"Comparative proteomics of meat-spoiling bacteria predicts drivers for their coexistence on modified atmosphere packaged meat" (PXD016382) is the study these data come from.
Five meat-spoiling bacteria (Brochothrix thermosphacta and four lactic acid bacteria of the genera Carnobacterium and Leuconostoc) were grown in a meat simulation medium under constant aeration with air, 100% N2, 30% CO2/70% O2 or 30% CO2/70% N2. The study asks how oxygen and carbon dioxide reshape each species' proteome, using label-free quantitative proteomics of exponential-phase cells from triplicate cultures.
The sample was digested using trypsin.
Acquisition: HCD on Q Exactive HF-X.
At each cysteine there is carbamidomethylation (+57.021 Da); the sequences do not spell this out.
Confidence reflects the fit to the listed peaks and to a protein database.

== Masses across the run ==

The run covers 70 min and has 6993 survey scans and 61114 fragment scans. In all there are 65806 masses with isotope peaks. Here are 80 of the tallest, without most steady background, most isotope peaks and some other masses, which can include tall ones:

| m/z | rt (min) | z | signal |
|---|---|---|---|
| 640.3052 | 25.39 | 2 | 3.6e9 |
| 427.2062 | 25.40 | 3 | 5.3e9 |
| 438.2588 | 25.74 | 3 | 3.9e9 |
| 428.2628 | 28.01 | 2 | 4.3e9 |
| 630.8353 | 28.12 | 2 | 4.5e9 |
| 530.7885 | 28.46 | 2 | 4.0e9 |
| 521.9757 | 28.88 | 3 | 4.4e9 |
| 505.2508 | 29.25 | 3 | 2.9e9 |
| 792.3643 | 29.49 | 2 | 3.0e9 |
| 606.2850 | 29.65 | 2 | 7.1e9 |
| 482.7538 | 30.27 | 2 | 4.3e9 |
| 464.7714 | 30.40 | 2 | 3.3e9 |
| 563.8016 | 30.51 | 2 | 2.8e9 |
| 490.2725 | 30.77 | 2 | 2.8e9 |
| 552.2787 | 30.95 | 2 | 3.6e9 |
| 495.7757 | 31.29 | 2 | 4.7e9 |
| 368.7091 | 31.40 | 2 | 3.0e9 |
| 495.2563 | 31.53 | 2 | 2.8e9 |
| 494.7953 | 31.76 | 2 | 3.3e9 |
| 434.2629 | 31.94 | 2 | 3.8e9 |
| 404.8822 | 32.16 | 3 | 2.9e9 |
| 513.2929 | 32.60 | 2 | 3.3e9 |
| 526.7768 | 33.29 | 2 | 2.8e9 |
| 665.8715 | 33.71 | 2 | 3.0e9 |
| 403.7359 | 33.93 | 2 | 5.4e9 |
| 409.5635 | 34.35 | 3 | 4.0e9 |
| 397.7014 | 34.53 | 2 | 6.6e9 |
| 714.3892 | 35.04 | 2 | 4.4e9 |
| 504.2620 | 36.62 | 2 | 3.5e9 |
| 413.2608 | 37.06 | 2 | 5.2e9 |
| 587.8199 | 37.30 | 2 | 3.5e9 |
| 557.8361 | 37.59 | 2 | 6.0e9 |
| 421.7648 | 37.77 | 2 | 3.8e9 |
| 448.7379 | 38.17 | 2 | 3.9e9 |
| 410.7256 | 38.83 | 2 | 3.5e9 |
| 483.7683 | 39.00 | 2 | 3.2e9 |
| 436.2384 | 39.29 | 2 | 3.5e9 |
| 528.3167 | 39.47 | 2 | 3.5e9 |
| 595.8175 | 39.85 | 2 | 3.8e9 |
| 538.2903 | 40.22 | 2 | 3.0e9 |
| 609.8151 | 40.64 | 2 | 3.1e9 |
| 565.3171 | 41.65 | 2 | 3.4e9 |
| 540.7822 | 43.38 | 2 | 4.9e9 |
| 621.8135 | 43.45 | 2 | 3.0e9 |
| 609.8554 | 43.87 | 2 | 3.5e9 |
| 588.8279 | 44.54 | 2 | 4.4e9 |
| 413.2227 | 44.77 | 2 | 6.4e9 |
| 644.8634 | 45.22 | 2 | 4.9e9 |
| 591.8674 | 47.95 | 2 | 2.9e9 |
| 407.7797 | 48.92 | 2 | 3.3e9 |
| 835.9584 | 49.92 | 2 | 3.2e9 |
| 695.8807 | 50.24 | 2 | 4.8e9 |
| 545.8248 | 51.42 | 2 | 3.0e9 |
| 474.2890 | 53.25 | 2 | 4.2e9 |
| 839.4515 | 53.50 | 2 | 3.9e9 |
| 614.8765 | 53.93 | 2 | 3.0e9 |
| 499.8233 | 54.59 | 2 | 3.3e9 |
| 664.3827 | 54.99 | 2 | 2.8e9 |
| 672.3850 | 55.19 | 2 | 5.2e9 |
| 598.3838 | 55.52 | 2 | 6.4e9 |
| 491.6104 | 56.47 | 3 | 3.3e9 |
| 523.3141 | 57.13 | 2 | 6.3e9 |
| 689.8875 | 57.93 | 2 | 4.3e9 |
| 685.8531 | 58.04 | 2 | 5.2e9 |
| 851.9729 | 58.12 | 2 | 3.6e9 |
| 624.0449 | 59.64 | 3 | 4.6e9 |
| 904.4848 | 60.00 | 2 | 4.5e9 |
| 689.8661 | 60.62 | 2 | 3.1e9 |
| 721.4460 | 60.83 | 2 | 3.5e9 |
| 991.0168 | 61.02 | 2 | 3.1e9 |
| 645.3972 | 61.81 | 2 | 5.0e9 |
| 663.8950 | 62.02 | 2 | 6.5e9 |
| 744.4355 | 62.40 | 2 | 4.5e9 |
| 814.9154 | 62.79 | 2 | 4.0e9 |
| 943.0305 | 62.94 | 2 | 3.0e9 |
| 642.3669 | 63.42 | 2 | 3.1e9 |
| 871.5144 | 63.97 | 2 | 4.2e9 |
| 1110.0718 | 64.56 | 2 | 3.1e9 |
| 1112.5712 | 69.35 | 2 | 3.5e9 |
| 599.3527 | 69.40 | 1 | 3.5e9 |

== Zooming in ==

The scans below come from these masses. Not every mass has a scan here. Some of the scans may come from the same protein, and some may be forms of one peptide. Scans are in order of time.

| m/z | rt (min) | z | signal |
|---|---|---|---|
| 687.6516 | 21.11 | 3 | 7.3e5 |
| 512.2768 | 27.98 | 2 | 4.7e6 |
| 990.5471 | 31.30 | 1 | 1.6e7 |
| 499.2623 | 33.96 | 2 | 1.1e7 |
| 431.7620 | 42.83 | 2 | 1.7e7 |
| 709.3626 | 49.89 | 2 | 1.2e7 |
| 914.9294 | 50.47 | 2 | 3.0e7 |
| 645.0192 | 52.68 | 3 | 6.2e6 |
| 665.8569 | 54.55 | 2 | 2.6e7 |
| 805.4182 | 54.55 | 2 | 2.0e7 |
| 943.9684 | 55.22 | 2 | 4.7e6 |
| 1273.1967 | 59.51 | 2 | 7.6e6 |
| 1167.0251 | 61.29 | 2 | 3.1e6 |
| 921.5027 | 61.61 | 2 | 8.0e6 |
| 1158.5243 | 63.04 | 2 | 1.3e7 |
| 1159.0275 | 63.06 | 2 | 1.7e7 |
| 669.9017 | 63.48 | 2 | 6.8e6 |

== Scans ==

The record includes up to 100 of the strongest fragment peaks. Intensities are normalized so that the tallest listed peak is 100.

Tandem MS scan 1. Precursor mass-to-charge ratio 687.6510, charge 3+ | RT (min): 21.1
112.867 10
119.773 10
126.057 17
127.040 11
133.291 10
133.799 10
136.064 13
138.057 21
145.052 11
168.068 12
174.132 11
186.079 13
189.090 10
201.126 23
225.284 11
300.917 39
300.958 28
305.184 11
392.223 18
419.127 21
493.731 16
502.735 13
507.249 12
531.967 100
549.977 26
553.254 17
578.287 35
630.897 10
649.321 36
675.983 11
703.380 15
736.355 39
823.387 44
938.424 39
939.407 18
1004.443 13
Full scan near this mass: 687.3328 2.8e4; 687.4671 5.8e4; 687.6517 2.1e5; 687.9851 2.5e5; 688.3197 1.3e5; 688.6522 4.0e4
Labelled peaks:
- 305.184: y3 +SAK
- 392.223: y4 +S
- 507.249: y5 +D
- 578.287: y6 +A
- 649.321: y7 +A
- 736.355: y8 +S
- 823.387: y9 +S
- 938.424: y10 +D
- 201.126: b2 +VT
- 502.735: b10-18^2
- 553.254: b11-18^2
Possible sequences:
  VTDKTDSSSTTDSSAADSSAK 90%

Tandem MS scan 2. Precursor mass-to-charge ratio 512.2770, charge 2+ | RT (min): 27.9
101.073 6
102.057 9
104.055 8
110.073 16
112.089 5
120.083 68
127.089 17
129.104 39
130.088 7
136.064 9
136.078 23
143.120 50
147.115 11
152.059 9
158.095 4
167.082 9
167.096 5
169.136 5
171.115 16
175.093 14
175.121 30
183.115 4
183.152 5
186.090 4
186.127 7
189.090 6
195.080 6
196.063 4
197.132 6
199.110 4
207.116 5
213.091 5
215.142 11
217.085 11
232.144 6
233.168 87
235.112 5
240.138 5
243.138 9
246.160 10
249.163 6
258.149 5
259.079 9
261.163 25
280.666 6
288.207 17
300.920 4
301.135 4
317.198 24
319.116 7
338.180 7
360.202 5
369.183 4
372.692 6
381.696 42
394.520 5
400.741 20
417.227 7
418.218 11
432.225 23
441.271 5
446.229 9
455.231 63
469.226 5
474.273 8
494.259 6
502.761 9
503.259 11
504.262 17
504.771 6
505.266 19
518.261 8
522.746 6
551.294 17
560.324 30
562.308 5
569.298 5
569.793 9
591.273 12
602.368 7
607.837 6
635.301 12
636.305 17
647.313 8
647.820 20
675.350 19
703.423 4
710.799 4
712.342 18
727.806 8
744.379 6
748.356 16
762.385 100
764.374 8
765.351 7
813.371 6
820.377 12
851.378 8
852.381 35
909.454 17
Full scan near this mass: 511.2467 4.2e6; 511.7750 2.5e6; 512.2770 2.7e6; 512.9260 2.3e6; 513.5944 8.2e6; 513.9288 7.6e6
Labelled peaks:
- 175.121: y1 +R
- 246.160: y2 +A
- 317.198: y3 +A
- 432.225: y4 +D
- 560.324: y5 +K
- 280.666: y5^2
- 675.350: y6 +D
- 338.180: y6^2
- 762.385: y7 +S
- 381.696: y7^2
- 909.454: y8 +F
- 455.231: y8^2
- 261.163: b2 +LF
- 158.095: y1-17
- 744.379: y7-18
- 372.692: y7-18^2
- 446.229: y8-18^2
- 233.168: a2
- 503.259: p-17^2
- 207.116: internal-FS-28
- 235.112: internal-FS
- 112.089: immonium R-17
- 120.083: immonium F
Possible sequences:
  LFSDKDAAR isolated at M+1 99%

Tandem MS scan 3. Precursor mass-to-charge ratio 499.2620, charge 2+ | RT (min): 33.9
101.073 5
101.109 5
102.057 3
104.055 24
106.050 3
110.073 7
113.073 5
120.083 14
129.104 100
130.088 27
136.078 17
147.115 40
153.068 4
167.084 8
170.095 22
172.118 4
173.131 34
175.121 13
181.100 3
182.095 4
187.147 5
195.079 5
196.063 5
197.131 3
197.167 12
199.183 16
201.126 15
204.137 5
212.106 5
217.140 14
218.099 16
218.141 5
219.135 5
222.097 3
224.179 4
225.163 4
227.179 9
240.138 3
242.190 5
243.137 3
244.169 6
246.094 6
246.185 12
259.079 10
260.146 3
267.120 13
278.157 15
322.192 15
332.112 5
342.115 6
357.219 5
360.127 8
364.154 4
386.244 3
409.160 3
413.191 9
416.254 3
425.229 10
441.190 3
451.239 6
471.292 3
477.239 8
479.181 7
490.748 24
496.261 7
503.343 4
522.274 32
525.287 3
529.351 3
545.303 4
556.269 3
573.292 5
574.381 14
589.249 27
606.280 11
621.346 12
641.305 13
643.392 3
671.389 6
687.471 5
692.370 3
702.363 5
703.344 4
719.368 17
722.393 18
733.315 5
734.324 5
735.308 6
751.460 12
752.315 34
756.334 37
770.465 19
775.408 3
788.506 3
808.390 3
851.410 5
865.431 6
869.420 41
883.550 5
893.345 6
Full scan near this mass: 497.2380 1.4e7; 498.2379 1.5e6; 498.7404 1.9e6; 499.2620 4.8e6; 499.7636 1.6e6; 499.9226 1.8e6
Labelled peaks:
- 147.115: y1 +K
- 278.157: y2 +M
- 425.229: y3 +F
- 641.305: y5 +SE
- 756.334: y6 +D
- 869.420: y7 +L
- 242.190: b2 +KL
- 357.219: b3 +D
- 573.292: b5 +SE
- 851.410: b7 +FM
- 129.104: y1-18
- 130.088: y1-17
- 260.146: y2-18
- 224.179: b2-18
- 225.163: b2-17
- 556.269: b5-17
- 702.363: b6-18
- 703.344: b6-17
- 101.109: a1
- 545.303: a5
- 490.748: p-17^2
- 332.112: internal-DSE
- 364.154: internal-SEF
- 479.181: internal-DSEF
- 102.057: immonium E
- 104.055: immonium M
- 120.083: immonium F
Possible sequences:
  KLDSEFMK 99%
Probably mixed in: EM(+15.99)TVAEFR (2+), giving y1 175.121, y2 322.192, y3 451.239, y4 522.274, y5 621.346, y6 722.393

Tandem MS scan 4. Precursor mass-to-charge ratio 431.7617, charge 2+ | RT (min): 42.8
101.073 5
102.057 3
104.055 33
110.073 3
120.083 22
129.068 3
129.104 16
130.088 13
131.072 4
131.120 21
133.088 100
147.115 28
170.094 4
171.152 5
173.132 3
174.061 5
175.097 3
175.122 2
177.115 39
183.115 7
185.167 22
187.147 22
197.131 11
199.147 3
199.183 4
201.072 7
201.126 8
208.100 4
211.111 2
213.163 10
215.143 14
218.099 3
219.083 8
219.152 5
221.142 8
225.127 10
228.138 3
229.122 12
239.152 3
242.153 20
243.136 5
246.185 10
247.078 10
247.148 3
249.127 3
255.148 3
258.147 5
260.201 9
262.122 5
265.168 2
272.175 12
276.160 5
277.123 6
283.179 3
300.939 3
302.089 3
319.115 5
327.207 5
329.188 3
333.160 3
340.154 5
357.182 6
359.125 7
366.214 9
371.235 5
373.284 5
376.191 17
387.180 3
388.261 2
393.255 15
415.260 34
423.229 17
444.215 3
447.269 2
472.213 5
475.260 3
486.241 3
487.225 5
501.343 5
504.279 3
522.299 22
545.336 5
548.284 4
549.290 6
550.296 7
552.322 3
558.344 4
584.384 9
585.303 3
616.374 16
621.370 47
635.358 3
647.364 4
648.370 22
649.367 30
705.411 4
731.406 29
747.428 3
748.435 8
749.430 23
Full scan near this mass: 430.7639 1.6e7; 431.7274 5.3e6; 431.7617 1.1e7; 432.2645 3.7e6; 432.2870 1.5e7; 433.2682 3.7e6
Labelled peaks:
- 147.115: y1 +K
- 246.185: y2 +V
- 393.255: y3 +F
- 522.299: y4 +E
- 621.370: y5 +V
- 749.430: y6 +Q
- 242.153: b2 +IQ
- 129.104: y1-18
- 130.088: y1-17
- 366.214: y6-18^2
- 225.127: b2-17
- 357.182: internal-QVE
- 376.191: internal-VEF
- 475.260: internal-VEFV
- 101.073: immonium Q
- 102.057: immonium E
- 120.083: immonium F
Possible sequences:
  IQVEFVK 99%

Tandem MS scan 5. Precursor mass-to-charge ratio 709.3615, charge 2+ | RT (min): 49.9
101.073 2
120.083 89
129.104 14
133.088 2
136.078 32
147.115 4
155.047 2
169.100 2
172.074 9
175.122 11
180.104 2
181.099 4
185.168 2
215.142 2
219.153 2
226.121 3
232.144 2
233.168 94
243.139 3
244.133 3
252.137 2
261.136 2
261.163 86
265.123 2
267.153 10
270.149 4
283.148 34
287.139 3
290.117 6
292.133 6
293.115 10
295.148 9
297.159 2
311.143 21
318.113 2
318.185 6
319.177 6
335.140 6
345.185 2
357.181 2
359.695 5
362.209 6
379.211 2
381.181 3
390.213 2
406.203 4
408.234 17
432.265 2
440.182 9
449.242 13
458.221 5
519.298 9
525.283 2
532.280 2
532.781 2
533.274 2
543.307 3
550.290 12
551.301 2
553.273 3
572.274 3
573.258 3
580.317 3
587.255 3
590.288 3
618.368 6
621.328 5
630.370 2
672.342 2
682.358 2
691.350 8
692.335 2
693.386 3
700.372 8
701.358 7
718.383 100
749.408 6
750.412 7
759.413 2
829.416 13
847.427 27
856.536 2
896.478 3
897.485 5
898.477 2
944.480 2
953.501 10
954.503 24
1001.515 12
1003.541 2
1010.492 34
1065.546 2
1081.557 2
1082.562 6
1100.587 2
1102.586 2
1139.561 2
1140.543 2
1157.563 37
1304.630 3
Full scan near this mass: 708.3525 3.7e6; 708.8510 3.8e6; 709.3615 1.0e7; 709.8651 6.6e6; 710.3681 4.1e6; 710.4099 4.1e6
Labelled peaks:
- 147.115: y1 +K
- 362.209: y3 +TN
- 449.242: y4 +S
- 550.290: y5 +T
- 621.328: y6 +A
- 718.383: y7 +P
- 359.695: y7^2
- 847.427: y8 +E
- 1010.492: y9 +Y
- 1304.630: y11 +FF
- 261.163: b2 +LF
- 408.234: b3 +F
- 1157.563: b10
- 129.104: y1-18
- 244.133: y2-17
- 345.185: y3-17
- 532.280: y5-18
- 700.372: y7-18
- 701.358: y7-17
- 829.416: y8-18
- 1140.543: y10-17
- 1139.561: b10-18
- 233.168: a2
- 169.100: internal-PA
- 252.137: internal-PAT-18
- 265.123: internal-YE-28
- 267.153: internal-FF-28
- 270.149: internal-PAT
- 283.148: internal-FY-28
- 293.115: internal-YE
- 295.148: internal-FF
- 311.143: internal-FY
- 357.181: internal-PATS
- 572.274: internal-PATSTN
- 587.255: internal-FFYE
- 120.083: immonium F
- 136.078: immonium Y
Possible sequences:
  LFFYEPATSTNK 99%
Probably mixed in: GNYQGFMVSIGSR (2+), giving b2 172.074, y1 175.122, y3 319.177, b3 335.140, y4 432.265, y5 519.298, y6 618.368, y7 749.408, y8 896.478, y9 953.501, y10 1081.557

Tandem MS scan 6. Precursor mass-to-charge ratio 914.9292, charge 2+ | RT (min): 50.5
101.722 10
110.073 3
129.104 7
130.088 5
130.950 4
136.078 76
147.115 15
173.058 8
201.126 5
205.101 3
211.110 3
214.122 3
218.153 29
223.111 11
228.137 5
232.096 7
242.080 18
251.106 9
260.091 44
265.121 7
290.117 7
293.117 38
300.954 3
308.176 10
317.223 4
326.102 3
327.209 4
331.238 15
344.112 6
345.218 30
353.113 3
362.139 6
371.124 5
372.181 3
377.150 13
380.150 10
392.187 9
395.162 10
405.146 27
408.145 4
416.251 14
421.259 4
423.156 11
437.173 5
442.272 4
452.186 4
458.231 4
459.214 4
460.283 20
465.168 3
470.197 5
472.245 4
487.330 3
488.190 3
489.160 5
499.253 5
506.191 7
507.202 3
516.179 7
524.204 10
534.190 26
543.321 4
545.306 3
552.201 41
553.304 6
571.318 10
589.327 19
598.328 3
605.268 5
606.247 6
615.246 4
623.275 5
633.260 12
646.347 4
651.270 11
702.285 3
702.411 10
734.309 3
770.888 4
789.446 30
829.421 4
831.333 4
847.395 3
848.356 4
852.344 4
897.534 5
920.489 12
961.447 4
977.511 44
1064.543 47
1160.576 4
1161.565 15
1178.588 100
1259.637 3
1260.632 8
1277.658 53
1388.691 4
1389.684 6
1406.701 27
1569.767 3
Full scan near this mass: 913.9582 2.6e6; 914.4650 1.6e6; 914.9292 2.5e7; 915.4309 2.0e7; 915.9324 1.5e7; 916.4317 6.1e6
Labelled peaks:
- 147.115: y1 +K
- 218.153: y2 +A
- 331.238: y3 +I
- 460.283: y4 +E
- 589.327: y5 +E
- 702.411: y6 +L
- 789.446: y7 +S
- 920.489: y8 +M
- 977.511: y9 +G
- 1064.543: y10 +S
- 1178.588: y11 +N
- 1277.658: y12 +V
- 1406.701: y13 +E
- 1569.767: y14 +Y
- 173.058: b2 +DG
- 260.091: b3 +S
- 423.156: b4 +Y
- 552.201: b5 +E
- 651.270: b6 +V
- 852.344: b8 +NS
- 129.104: y1-18
- 130.088: y1-17
- 201.126: y2-17
- 442.272: y4-18
- 571.318: y5-18
- 1160.576: y11-18
- 1161.565: y11-17
- 1259.637: y12-18
- 1260.632: y12-17
- 1388.691: y13-18
- 1389.684: y13-17
- 242.080: b3-18
- 405.146: b4-18
- 534.190: b5-18
- 633.260: b6-18
- 232.096: a3
- 395.162: a4
- 524.204: a5
- 623.275: a6
- 214.122: internal-VN
- 223.111: internal-SY-28
- 251.106: internal-SY
- 265.121: internal-YE-28
- 293.117: internal-YE
- 362.139: internal-SYE-18
- 372.181: internal-LEE
- 380.150: internal-SYE
- 392.187: internal-YEV
- 437.173: internal-GSYE
- 459.214: internal-SLEE
- 136.078: immonium Y
Possible sequences:
  DGSYEVNSGMSLEEIAK 99%

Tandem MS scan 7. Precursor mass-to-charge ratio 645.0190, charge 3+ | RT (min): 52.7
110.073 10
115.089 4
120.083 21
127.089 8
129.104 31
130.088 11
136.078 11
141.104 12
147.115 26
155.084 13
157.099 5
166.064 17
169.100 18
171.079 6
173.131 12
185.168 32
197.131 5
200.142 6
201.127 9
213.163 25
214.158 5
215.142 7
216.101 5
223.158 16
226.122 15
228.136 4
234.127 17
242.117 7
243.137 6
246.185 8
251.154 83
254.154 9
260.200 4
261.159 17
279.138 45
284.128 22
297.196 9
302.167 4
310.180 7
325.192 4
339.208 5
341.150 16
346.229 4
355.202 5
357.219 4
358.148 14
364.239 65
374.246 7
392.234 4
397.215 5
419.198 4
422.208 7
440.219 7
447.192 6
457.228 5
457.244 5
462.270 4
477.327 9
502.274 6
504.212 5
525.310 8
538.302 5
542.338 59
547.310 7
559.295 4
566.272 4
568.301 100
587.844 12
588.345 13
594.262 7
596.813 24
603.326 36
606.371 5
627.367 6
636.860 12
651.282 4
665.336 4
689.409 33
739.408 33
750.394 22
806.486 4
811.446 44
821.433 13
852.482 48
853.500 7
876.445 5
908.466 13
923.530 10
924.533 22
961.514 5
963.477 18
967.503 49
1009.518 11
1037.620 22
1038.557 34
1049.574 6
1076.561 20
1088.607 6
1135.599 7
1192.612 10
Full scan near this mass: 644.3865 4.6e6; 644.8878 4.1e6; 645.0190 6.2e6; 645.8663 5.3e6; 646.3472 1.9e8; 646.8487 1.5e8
Labelled peaks:
- 147.115: y1 +K
- 246.185: y2 +V
- 603.326: y5 +PME
- 302.167: y5^2
- 750.394: y6 +F
- 821.433: y7 +A
- 908.466: y8 +S
- 1009.518: y9 +T
- 525.310: b5
- 739.408: b7 +VD
- 923.530: b9 +IA
- 462.270: b9^2
- 129.104: y1-18
- 130.088: y1-17
- 357.219: y3-18
- 197.131: b4-17^2
- 254.154: b5-18^2
- 606.371: b6-18
- 547.310: b11-18^2
- 120.083: immonium F
- 924.533: b9+i
Possible sequences:
  KPIADVDIATSAFPMEVK isolated at M+1 99%

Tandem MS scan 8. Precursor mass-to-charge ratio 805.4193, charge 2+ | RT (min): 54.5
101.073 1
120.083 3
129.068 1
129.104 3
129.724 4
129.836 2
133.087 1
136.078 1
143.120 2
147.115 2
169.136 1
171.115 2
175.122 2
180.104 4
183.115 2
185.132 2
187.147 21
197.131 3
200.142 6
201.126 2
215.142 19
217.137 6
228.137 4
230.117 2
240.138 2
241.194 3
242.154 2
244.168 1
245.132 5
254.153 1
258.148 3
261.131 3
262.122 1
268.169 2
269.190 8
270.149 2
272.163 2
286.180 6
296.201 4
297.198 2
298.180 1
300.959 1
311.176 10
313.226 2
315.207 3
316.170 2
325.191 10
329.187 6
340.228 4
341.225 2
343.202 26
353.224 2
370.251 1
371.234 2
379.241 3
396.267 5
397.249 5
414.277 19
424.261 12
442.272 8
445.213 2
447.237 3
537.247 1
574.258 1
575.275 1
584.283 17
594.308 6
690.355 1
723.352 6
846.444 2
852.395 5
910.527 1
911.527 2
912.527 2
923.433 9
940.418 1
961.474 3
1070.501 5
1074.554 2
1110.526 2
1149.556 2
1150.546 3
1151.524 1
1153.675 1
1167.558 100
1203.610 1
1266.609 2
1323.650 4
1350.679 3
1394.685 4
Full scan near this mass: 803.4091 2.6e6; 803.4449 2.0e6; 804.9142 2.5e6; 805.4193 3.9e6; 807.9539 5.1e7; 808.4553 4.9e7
Labelled peaks:
- 175.122: y1 +R
- 447.237: y4 +GNT
- 594.308: y5 +F
- 723.352: y6 +E
- 852.395: y7 +E
- 923.433: y8 +A
- 1070.501: y9 +F
- 1167.558: y10 +P
- 584.283: y10^2
- 1323.650: y12 +GV
- 1394.685: y13 +A
- 215.142: b2 +TL
- 286.180: b3 +A
- 343.202: b4 +G
- 442.272: b5 +V
- 1149.556: y10-18
- 575.275: y10-18^2
- 197.131: b2-18
- 268.169: b3-18
- 325.191: b4-18
- 424.261: b5-18
- 187.147: a2
- 315.207: a4
- 414.277: a5
- 101.073: internal-AG-28
- 129.068: internal-AG
- 185.132: internal-LA
- 217.137: internal-PF-28
- 228.137: internal-AGV
- 242.154: internal-LAG
- 245.132: internal-PF
- 254.153: internal-GVP
- 316.170: internal-PFA
- 341.225: internal-LAGV
- 445.213: internal-PFAE
- 574.258: internal-PFAEE
- 120.083: immonium F
Possible sequences:
  TLAGVPFAEEFGNTR isolated at M+1 99%

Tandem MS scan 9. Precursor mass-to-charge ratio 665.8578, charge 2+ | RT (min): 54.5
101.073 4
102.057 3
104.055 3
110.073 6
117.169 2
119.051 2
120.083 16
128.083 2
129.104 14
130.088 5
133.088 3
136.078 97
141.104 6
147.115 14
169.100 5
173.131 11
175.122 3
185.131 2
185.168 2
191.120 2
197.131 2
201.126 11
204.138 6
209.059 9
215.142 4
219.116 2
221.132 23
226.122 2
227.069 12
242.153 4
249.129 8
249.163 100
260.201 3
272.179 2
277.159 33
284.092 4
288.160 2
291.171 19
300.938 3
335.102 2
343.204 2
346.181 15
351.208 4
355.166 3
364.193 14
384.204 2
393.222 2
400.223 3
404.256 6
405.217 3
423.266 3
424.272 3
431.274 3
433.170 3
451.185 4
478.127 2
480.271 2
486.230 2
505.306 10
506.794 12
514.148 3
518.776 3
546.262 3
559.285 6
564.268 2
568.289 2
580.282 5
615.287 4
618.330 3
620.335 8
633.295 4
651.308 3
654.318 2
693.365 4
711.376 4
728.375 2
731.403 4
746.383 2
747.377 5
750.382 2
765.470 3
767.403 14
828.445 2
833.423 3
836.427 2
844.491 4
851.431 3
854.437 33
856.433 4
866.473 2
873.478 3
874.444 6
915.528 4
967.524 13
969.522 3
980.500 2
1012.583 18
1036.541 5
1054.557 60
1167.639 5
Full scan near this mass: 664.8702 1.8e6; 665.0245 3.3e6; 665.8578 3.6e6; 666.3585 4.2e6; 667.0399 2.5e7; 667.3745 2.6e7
Labelled peaks:
- 147.115: y1 +K
- 204.138: y2 +G
- 291.171: y3 +S
- 404.256: y4 +I
- 505.306: y5 +T
- 620.335: y6 +D
- 767.403: y7 +F
- 384.204: y7^2
- 854.437: y8 +S
- 967.524: y9 +L
- 1054.557: y10 +S
- 1167.639: y11 +L
- 277.159: b2 +YL
- 364.193: b3 +S
- 711.376: b6 +LSF
- 129.104: y1-18
- 130.088: y1-17
- 750.382: y7-17
- 836.427: y8-18
- 1036.541: y10-18
- 518.776: y10-18^2
- 346.181: b3-18
- 693.365: b6-18
- 249.163: a2
- 173.131: internal-LS-28
- 197.131: internal-TI-18
- 201.126: internal-LS
- 215.142: internal-TI
- 288.160: internal-SLS
- 120.083: immonium F
- 136.078: immonium Y
Possible sequences:
  YLSLSFDTISGK 99%

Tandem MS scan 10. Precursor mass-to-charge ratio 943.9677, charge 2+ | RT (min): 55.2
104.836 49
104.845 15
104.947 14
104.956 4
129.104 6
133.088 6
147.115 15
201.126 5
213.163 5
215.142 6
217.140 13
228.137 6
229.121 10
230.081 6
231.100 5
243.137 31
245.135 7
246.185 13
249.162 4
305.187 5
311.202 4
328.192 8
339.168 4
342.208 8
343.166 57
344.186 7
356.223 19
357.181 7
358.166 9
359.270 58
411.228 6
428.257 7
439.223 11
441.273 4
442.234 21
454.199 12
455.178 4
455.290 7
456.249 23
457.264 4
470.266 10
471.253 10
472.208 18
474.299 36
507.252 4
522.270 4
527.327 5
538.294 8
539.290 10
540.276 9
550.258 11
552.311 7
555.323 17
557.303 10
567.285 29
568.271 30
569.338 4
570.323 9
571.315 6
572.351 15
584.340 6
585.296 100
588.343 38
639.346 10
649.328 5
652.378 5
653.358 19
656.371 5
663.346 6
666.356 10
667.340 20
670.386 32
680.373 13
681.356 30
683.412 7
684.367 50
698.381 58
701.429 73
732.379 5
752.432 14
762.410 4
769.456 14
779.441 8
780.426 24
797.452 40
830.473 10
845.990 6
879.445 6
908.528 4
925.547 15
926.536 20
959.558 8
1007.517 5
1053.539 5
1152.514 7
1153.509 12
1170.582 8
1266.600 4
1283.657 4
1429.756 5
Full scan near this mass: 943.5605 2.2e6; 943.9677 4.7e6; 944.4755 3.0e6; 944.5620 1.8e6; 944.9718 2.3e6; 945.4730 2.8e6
Labelled peaks:
- 147.115: y1 +K
- 305.187: y3 +AS
- 572.351: y6 +PGL
- 732.379: y7 +C
- 879.445: y8 +F
- 1007.517: y9 +Q
- 1170.582: y10 +Y
- 1283.657: y11 +L
- 245.135: b2 +MI
- 129.104: y1-18
- 555.323: y6-17
- 217.140: a2
Possible sequences:
  MIETELYQFCPGLASK 90%

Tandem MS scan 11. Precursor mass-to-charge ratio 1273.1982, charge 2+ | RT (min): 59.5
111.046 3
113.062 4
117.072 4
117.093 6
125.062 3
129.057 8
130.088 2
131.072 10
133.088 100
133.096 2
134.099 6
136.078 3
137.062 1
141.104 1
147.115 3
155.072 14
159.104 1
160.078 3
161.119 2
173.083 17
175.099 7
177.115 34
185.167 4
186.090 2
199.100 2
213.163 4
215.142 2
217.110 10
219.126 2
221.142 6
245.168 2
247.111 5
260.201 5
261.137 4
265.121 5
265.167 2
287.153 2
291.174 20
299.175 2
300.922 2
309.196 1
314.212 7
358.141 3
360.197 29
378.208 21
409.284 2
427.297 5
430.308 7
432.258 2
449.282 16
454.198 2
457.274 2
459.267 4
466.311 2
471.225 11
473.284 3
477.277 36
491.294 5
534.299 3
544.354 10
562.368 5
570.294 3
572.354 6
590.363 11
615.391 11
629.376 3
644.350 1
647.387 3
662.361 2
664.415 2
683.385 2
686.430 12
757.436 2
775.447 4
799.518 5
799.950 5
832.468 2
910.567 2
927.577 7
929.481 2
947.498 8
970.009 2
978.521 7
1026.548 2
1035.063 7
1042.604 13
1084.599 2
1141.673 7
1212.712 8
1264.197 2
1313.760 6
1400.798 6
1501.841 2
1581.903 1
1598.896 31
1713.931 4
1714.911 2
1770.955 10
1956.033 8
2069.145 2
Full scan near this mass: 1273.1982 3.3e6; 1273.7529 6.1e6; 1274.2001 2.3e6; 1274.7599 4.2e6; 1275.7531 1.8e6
Labelled peaks:
- 147.115: y1 +K
- 260.201: y2 +I
- 430.308: y4 +GI
- 544.354: y5 +N
- 615.391: y6 +A
- 686.430: y7 +A
- 799.518: y8 +L
- 927.577: y9 +Q
- 1042.604: y10 +D
- 1141.673: y11 +V
- 1212.712: y12 +A
- 1313.760: y13 +T
- 1400.798: y14 +S
- 1501.841: y15 +T
- 1598.896: y16 +P
- 799.950: y16^2
- 1713.931: y17 +D
- 1770.955: y18 +G
- 1956.033: y20 +GQ
- 978.521: y20^2
- 1035.063: y21^2 +I
- 1084.599: y22^2 +V
- 265.121: b2 +YT
- 378.208: b3 +L
- 477.277: b4 +V
- 590.363: b5 +I
- 647.387: b6 +G
- 775.447: b7 +Q
- 832.468: b8 +G
- 947.498: b9 +D
- 130.088: y1-17
- 970.009: y20-17^2
- 1026.548: y21-17^2
- 247.111: b2-18
- 360.197: b3-18
- 459.267: b4-18
- 572.354: b5-18
- 629.376: b6-18
- 757.436: b7-18
- 929.481: b9-18
- 449.282: a4
- 562.368: a5
- 1264.197: p-18^2
- 185.167: internal-LV-28
- 186.090: internal-GQ
- 213.163: internal-LV
- 215.142: internal-TL
- 299.175: internal-IGQ
- 314.212: internal-TLV
- 358.141: internal-GQGD
- 427.297: internal-TLVI
- 136.078: immonium Y
Possible sequences:
  YTLVIGQGDPTSTAVDQLAANGIIK 99%

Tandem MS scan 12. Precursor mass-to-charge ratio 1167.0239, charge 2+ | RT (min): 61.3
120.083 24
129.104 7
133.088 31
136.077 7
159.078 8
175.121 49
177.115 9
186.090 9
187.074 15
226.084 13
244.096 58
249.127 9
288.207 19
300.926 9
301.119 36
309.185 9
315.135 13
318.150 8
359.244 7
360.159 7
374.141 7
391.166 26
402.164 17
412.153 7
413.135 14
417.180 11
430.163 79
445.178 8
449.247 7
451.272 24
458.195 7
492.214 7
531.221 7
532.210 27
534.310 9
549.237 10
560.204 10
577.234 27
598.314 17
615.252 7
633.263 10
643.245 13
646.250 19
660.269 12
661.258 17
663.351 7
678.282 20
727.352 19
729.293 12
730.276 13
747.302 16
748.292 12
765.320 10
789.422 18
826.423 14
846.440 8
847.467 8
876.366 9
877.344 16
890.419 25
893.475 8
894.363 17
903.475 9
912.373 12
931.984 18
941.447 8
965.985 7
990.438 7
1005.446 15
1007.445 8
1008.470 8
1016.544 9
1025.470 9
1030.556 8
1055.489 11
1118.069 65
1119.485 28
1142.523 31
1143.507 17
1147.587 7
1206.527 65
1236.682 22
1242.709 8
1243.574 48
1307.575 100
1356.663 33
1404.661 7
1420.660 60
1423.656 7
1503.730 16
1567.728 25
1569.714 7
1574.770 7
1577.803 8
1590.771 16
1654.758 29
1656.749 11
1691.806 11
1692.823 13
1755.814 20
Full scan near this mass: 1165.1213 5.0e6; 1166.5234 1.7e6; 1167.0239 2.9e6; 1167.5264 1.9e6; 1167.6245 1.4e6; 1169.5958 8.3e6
Labelled peaks:
- 175.121: y1 +R
- 288.207: y2 +I
- 451.272: y3 +Y
- 598.314: y4 +M(+15.99)
- 727.352: y5 +E
- 890.419: y6 +Y
- 1005.446: y7 +D
- 1119.485: y8 +N
- 1206.527: y9 +S
- 1307.575: y10 +T
- 1420.660: y11 +L
- 1567.728: y12 +F
- 1654.758: y13 +S
- 1755.814: y14 +T
- 187.074: b2 +DA
- 301.119: b3 +N
- 430.163: b4 +E
- 577.234: b5 +F
- 678.282: b6 +T
- 765.320: b7 +S
- 1025.470: b9 +FL
- 534.310: y4-64
- 663.351: y5-64
- 826.423: y6-64
- 941.447: y7-64
- 1055.489: y8-64
- 1142.523: y9-64
- 1243.574: y10-64
- 1356.663: y11-64
- 1503.730: y12-64
- 1590.771: y13-64
- 1691.806: y14-64
- 412.153: b4-18
- 413.135: b4-17
- 560.204: b5-17
- 660.269: b6-18
- 661.258: b6-17
- 747.302: b7-18
- 748.292: b7-17
- 159.078: a2
- 549.237: a5
- 186.090: internal-AN
- 226.084: internal-NE-18
- 244.096: internal-NE
- 249.127: internal-FT
- 315.135: internal-ANE
- 391.166: internal-NEF
- 449.247: internal-TSFL
- 492.214: internal-NEFT
- 120.083: immonium F
- 136.077: immonium Y
- 1692.823: y14-64+i
Possible sequences:
  DANEFTSFLTSNDYEM(+15.99)YIR isolated at M+1 99%

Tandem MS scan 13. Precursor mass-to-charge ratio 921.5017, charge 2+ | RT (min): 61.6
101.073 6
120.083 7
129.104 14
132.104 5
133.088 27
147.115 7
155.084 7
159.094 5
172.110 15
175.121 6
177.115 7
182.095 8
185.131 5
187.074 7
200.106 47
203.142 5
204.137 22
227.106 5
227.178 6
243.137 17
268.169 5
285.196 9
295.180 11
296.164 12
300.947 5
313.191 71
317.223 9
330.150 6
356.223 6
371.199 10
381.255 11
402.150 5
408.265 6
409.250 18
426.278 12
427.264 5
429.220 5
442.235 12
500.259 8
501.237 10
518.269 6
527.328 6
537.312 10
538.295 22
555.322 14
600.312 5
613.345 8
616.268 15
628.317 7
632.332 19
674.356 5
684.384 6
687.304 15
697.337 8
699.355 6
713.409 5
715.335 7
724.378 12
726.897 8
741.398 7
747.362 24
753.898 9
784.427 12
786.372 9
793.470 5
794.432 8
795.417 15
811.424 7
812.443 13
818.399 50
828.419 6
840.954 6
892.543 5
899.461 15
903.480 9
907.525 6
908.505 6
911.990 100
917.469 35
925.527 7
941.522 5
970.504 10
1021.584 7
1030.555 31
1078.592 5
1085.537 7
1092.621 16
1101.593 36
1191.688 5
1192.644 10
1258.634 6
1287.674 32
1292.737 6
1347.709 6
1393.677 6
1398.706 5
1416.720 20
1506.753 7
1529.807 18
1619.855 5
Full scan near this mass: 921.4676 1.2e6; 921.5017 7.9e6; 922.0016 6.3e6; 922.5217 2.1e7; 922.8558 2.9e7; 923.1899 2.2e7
Labelled peaks:
- 132.104: y1 +L
- 203.142: y2 +A
- 632.332: y6
- 747.362: y7 +D
- 818.399: y8 +A
- 917.469: y9 +V
- 1030.555: y10 +L
- 1101.593: y11 +A
- 1287.674: y12 +W
- 1416.720: y13 +E
- 1529.807: y14 +L
- 200.106: b2 +QA
- 313.191: b3 +I
- 426.278: b4 +L
- 555.322: b5 +E
- 741.398: b6 +W
- 812.443: b7 +A
- 925.527: b8 +L
- 185.131: y2-18
- 899.461: y9-18
- 1398.706: y13-18
- 182.095: b2-18
- 295.180: b3-18
- 296.164: b3-17
- 408.265: b4-18
- 409.250: b4-17
- 537.312: b5-18
- 538.295: b5-17
- 724.378: b6-17
- 794.432: b7-18
- 795.417: b7-17
- 907.525: b8-18
- 908.505: b8-17
- 1192.644: b11-18
- 811.424: b15-18^2
- 101.073: a1
- 172.110: a2
- 285.196: a3
- 527.328: a5
- 713.409: a6
- 187.074: internal-AD
- 227.178: internal-IL
- 243.137: internal-LE
- 356.223: internal-ILE
- 427.264: internal-AILE
- 429.220: internal-LEW
- 500.259: internal-LEWA
- 159.094: immonium W
Possible sequences:
  QAILEWALVADKGEDAL 99%

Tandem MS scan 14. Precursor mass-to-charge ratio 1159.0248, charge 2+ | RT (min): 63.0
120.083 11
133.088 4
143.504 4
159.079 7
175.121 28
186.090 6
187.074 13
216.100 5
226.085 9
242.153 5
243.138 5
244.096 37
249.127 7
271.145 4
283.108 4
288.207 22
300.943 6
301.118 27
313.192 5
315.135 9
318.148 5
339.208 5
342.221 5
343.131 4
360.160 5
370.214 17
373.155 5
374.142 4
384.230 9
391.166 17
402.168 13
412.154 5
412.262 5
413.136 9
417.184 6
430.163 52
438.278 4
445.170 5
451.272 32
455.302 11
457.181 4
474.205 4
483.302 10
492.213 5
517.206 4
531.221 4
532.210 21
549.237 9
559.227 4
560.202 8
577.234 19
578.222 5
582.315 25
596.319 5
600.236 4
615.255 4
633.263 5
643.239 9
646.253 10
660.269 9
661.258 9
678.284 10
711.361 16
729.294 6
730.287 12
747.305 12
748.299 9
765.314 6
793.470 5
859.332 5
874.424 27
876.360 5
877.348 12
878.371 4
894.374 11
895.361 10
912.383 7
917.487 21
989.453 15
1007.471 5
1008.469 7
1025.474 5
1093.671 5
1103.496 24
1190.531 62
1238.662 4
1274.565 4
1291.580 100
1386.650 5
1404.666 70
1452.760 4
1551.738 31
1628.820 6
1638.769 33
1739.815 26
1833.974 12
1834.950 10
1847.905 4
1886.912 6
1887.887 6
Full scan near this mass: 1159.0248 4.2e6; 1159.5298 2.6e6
Labelled peaks:
- 175.121: y1 +R
- 288.207: y2 +I
- 451.272: y3 +Y
- 582.315: y4 +M
- 711.361: y5 +E
- 874.424: y6 +Y
- 989.453: y7 +D
- 1103.496: y8 +N
- 1190.531: y9 +S
- 1291.580: y10 +T
- 1404.666: y11 +L
- 1551.738: y12 +F
- 1638.769: y13 +S
- 1739.815: y14 +T
- 1008.469: y16^2 +EF
- 187.074: b2 +DA
- 301.118: b3 +N
- 430.163: b4 +E
- 577.234: b5 +F
- 678.284: b6 +T
- 765.314: b7 +S
- 912.383: b8 +F
- 1025.474: b9 +L
- 1386.650: y11-18
- 283.108: b3-18
- 412.154: b4-18
- 413.136: b4-17
- 559.227: b5-18
- 560.202: b5-17
- 660.269: b6-18
- 661.258: b6-17
- 747.305: b7-18
- 894.374: b8-18
- 895.361: b8-17
- 159.079: a2
- 402.168: a4
- 549.237: a5
- 186.090: internal-AN
- 216.100: internal-NE-28
- 226.085: internal-NE-18
- 244.096: internal-NE
- 249.127: internal-FT
- 315.135: internal-ANE
- 373.155: internal-NEF-18
- 391.166: internal-NEF
- 492.213: internal-NEFT
- 120.083: immonium F
Possible sequences:
  DANEFTSFLTSNDYEMYIR isolated at M+1 99%

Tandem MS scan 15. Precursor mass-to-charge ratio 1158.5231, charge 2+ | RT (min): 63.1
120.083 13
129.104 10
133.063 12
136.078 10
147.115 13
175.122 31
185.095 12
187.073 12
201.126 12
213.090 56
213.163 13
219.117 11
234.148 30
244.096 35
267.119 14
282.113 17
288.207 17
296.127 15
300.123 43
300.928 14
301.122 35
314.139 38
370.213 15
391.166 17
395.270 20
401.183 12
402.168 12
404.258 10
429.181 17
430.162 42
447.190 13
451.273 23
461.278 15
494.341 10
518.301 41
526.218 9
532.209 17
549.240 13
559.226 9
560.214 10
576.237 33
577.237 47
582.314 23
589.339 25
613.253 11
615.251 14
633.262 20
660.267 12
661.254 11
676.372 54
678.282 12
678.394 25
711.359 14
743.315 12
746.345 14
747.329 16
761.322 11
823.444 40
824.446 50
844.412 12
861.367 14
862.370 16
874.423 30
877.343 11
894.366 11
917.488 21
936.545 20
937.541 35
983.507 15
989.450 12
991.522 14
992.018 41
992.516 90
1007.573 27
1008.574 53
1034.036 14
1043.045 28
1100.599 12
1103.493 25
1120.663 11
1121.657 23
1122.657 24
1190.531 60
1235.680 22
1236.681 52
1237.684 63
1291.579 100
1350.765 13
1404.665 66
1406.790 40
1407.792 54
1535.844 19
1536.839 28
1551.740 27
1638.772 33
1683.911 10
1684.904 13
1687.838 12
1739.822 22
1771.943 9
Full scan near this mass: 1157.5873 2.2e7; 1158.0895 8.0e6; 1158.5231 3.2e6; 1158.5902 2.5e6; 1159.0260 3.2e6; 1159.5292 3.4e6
Labelled peaks:
- 175.122: y1 +R
- 288.207: y2 +I
- 451.273: y3 +Y
- 582.314: y4 +M
- 711.359: y5 +E
- 874.423: y6 +Y
- 989.450: y7 +D
- 1103.493: y8 +N
- 1190.531: y9 +S
- 1291.579: y10 +T
- 1404.665: y11 +L
- 1551.740: y12 +F
- 1638.772: y13 +S
- 1739.822: y14 +T
- 187.073: b2 +DA
- 301.122: b3 +N
- 430.162: b4 +E
- 577.237: b5 +F
- 678.282: b6 +T
- 559.226: b5-18
- 660.267: b6-18
- 661.254: b6-17
- 402.168: a4
- 549.240: a5
- 391.166: internal-NEF
- 120.083: immonium F
- 136.078: immonium Y
Possible sequences:
  DANEFTSFLTSNDYEMYIR 99%

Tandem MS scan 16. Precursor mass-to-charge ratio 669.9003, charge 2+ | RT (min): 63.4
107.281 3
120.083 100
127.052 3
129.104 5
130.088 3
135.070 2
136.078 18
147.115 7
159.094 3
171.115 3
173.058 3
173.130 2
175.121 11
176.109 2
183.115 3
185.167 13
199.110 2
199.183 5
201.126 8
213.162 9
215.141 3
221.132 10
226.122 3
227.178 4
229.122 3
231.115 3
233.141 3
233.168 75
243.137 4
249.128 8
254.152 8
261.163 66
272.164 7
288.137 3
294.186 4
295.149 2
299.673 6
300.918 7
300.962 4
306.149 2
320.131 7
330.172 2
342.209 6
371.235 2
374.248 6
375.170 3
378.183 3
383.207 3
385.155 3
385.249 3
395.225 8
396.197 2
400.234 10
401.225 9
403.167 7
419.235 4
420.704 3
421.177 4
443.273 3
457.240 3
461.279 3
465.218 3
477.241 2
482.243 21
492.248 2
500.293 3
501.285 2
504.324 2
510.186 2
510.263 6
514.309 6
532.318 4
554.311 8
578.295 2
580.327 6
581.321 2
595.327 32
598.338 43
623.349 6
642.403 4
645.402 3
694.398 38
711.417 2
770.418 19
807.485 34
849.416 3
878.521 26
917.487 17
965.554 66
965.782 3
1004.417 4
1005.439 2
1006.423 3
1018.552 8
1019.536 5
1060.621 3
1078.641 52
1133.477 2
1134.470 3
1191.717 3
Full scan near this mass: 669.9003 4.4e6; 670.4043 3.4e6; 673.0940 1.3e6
Labelled peaks:
- 175.121: y1 +R
- 482.243: y4 +SGY
- 595.327: y5 +L
- 694.398: y6 +V
- 807.485: y7 +L
- 878.521: y8 +A
- 965.554: y9 +S
- 1078.641: y10 +L
- 1191.717: y11 +L
- 261.163: b2 +FL
- 374.248: b3 +L
- 461.279: b4 +S
- 532.318: b5 +A
- 645.402: b6 +L
- 378.183: y3-17
- 465.218: y4-17
- 578.295: y5-17
- 1060.621: y10-18
- 443.273: b4-18
- 514.309: b5-18
- 233.168: a2
- 504.324: a5
- 173.130: internal-LS-28
- 183.115: internal-LS-18
- 185.167: internal-LV-28
- 199.183: internal-LL-28
- 201.126: internal-LS
- 213.162: internal-LV
- 227.178: internal-LL
- 254.152: internal-LSA-18
- 272.164: internal-LSA
- 371.235: internal-SALV
- 385.249: internal-LLSA
- 120.083: immonium F
- 136.078: immonium Y
Possible sequences:
  FLLSALVLSGYR 99%

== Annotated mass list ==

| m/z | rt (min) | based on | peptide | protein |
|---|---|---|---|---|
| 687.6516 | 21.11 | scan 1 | VTDKTDSSSTTDSSAADSSAK | a variant or close relative of YceG-like family protein (A0A7Z8G4D5) |
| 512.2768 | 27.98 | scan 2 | LFSDKDAAR isolated at M+1 | Sucrose-6-phosphate hydrolase (A0A5F0MG11) |
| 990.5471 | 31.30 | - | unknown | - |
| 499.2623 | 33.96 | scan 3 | KLDSEFMK | cca |
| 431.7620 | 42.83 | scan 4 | IQVEFVK | cca |
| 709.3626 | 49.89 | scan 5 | LFFYEPATSTNK | YceG-like family protein (A0A7Z8G4D5) |
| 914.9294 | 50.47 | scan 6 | DGSYEVNSGMSLEEIAK | YceG-like family protein (A0A7Z8G4D5) |
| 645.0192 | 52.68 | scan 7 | KPIADVDIATSAFPMEVK isolated at M+1 | cca |
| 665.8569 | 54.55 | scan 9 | YLSLSFDTISGK | Sucrose-6-phosphate hydrolase (A0A5F0MG11) |
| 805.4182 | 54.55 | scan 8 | TLAGVPFAEEFGNTR isolated at M+1 | Sucrose-6-phosphate hydrolase (A0A5F0MG11) |
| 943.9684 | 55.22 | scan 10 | MIETELYQFCPGLASK | cca |
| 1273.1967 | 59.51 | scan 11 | YTLVIGQGDPTSTAVDQLAANGIIK | YceG-like family protein (A0A7Z8G4D5) |
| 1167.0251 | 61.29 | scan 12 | DANEFTSFLTSNDYEM(+15.99)YIR isolated at M+1 | YceG-like family protein (A0A7Z8G4D5) |
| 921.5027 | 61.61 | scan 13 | QAILEWALVADKGEDAL | cca |
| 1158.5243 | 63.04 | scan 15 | DANEFTSFLTSNDYEMYIR | YceG-like family protein (A0A7Z8G4D5) |
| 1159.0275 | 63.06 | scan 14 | DANEFTSFLTSNDYEMYIR isolated at M+1 | YceG-like family protein (A0A7Z8G4D5) |
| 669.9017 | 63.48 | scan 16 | FLLSALVLSGYR | YceG-like family protein (A0A7Z8G4D5) |

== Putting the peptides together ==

- Scans 1, 5, 6, 11, 12, 14, 15 and 16: 6 peptides of YceG-like family protein (CKN69_12285, A0A7Z8G4D5) or of its close relatives.
- Scans 2, 8 and 9: 3 peptides of Sucrose-6-phosphate hydrolase (CKN69_04530, A0A5F0MG11). These scans cover residues 389-409 and 415-429 of its 494 residues.
- Scans 3, 4, 7, 10 and 13: 5 peptides of CCA-adding enzyme (cca, A0A7Z8G4R5). These scans cover residues 3-10, 39-56, 198-204, 218-233 and 387-403 of its 403 residues.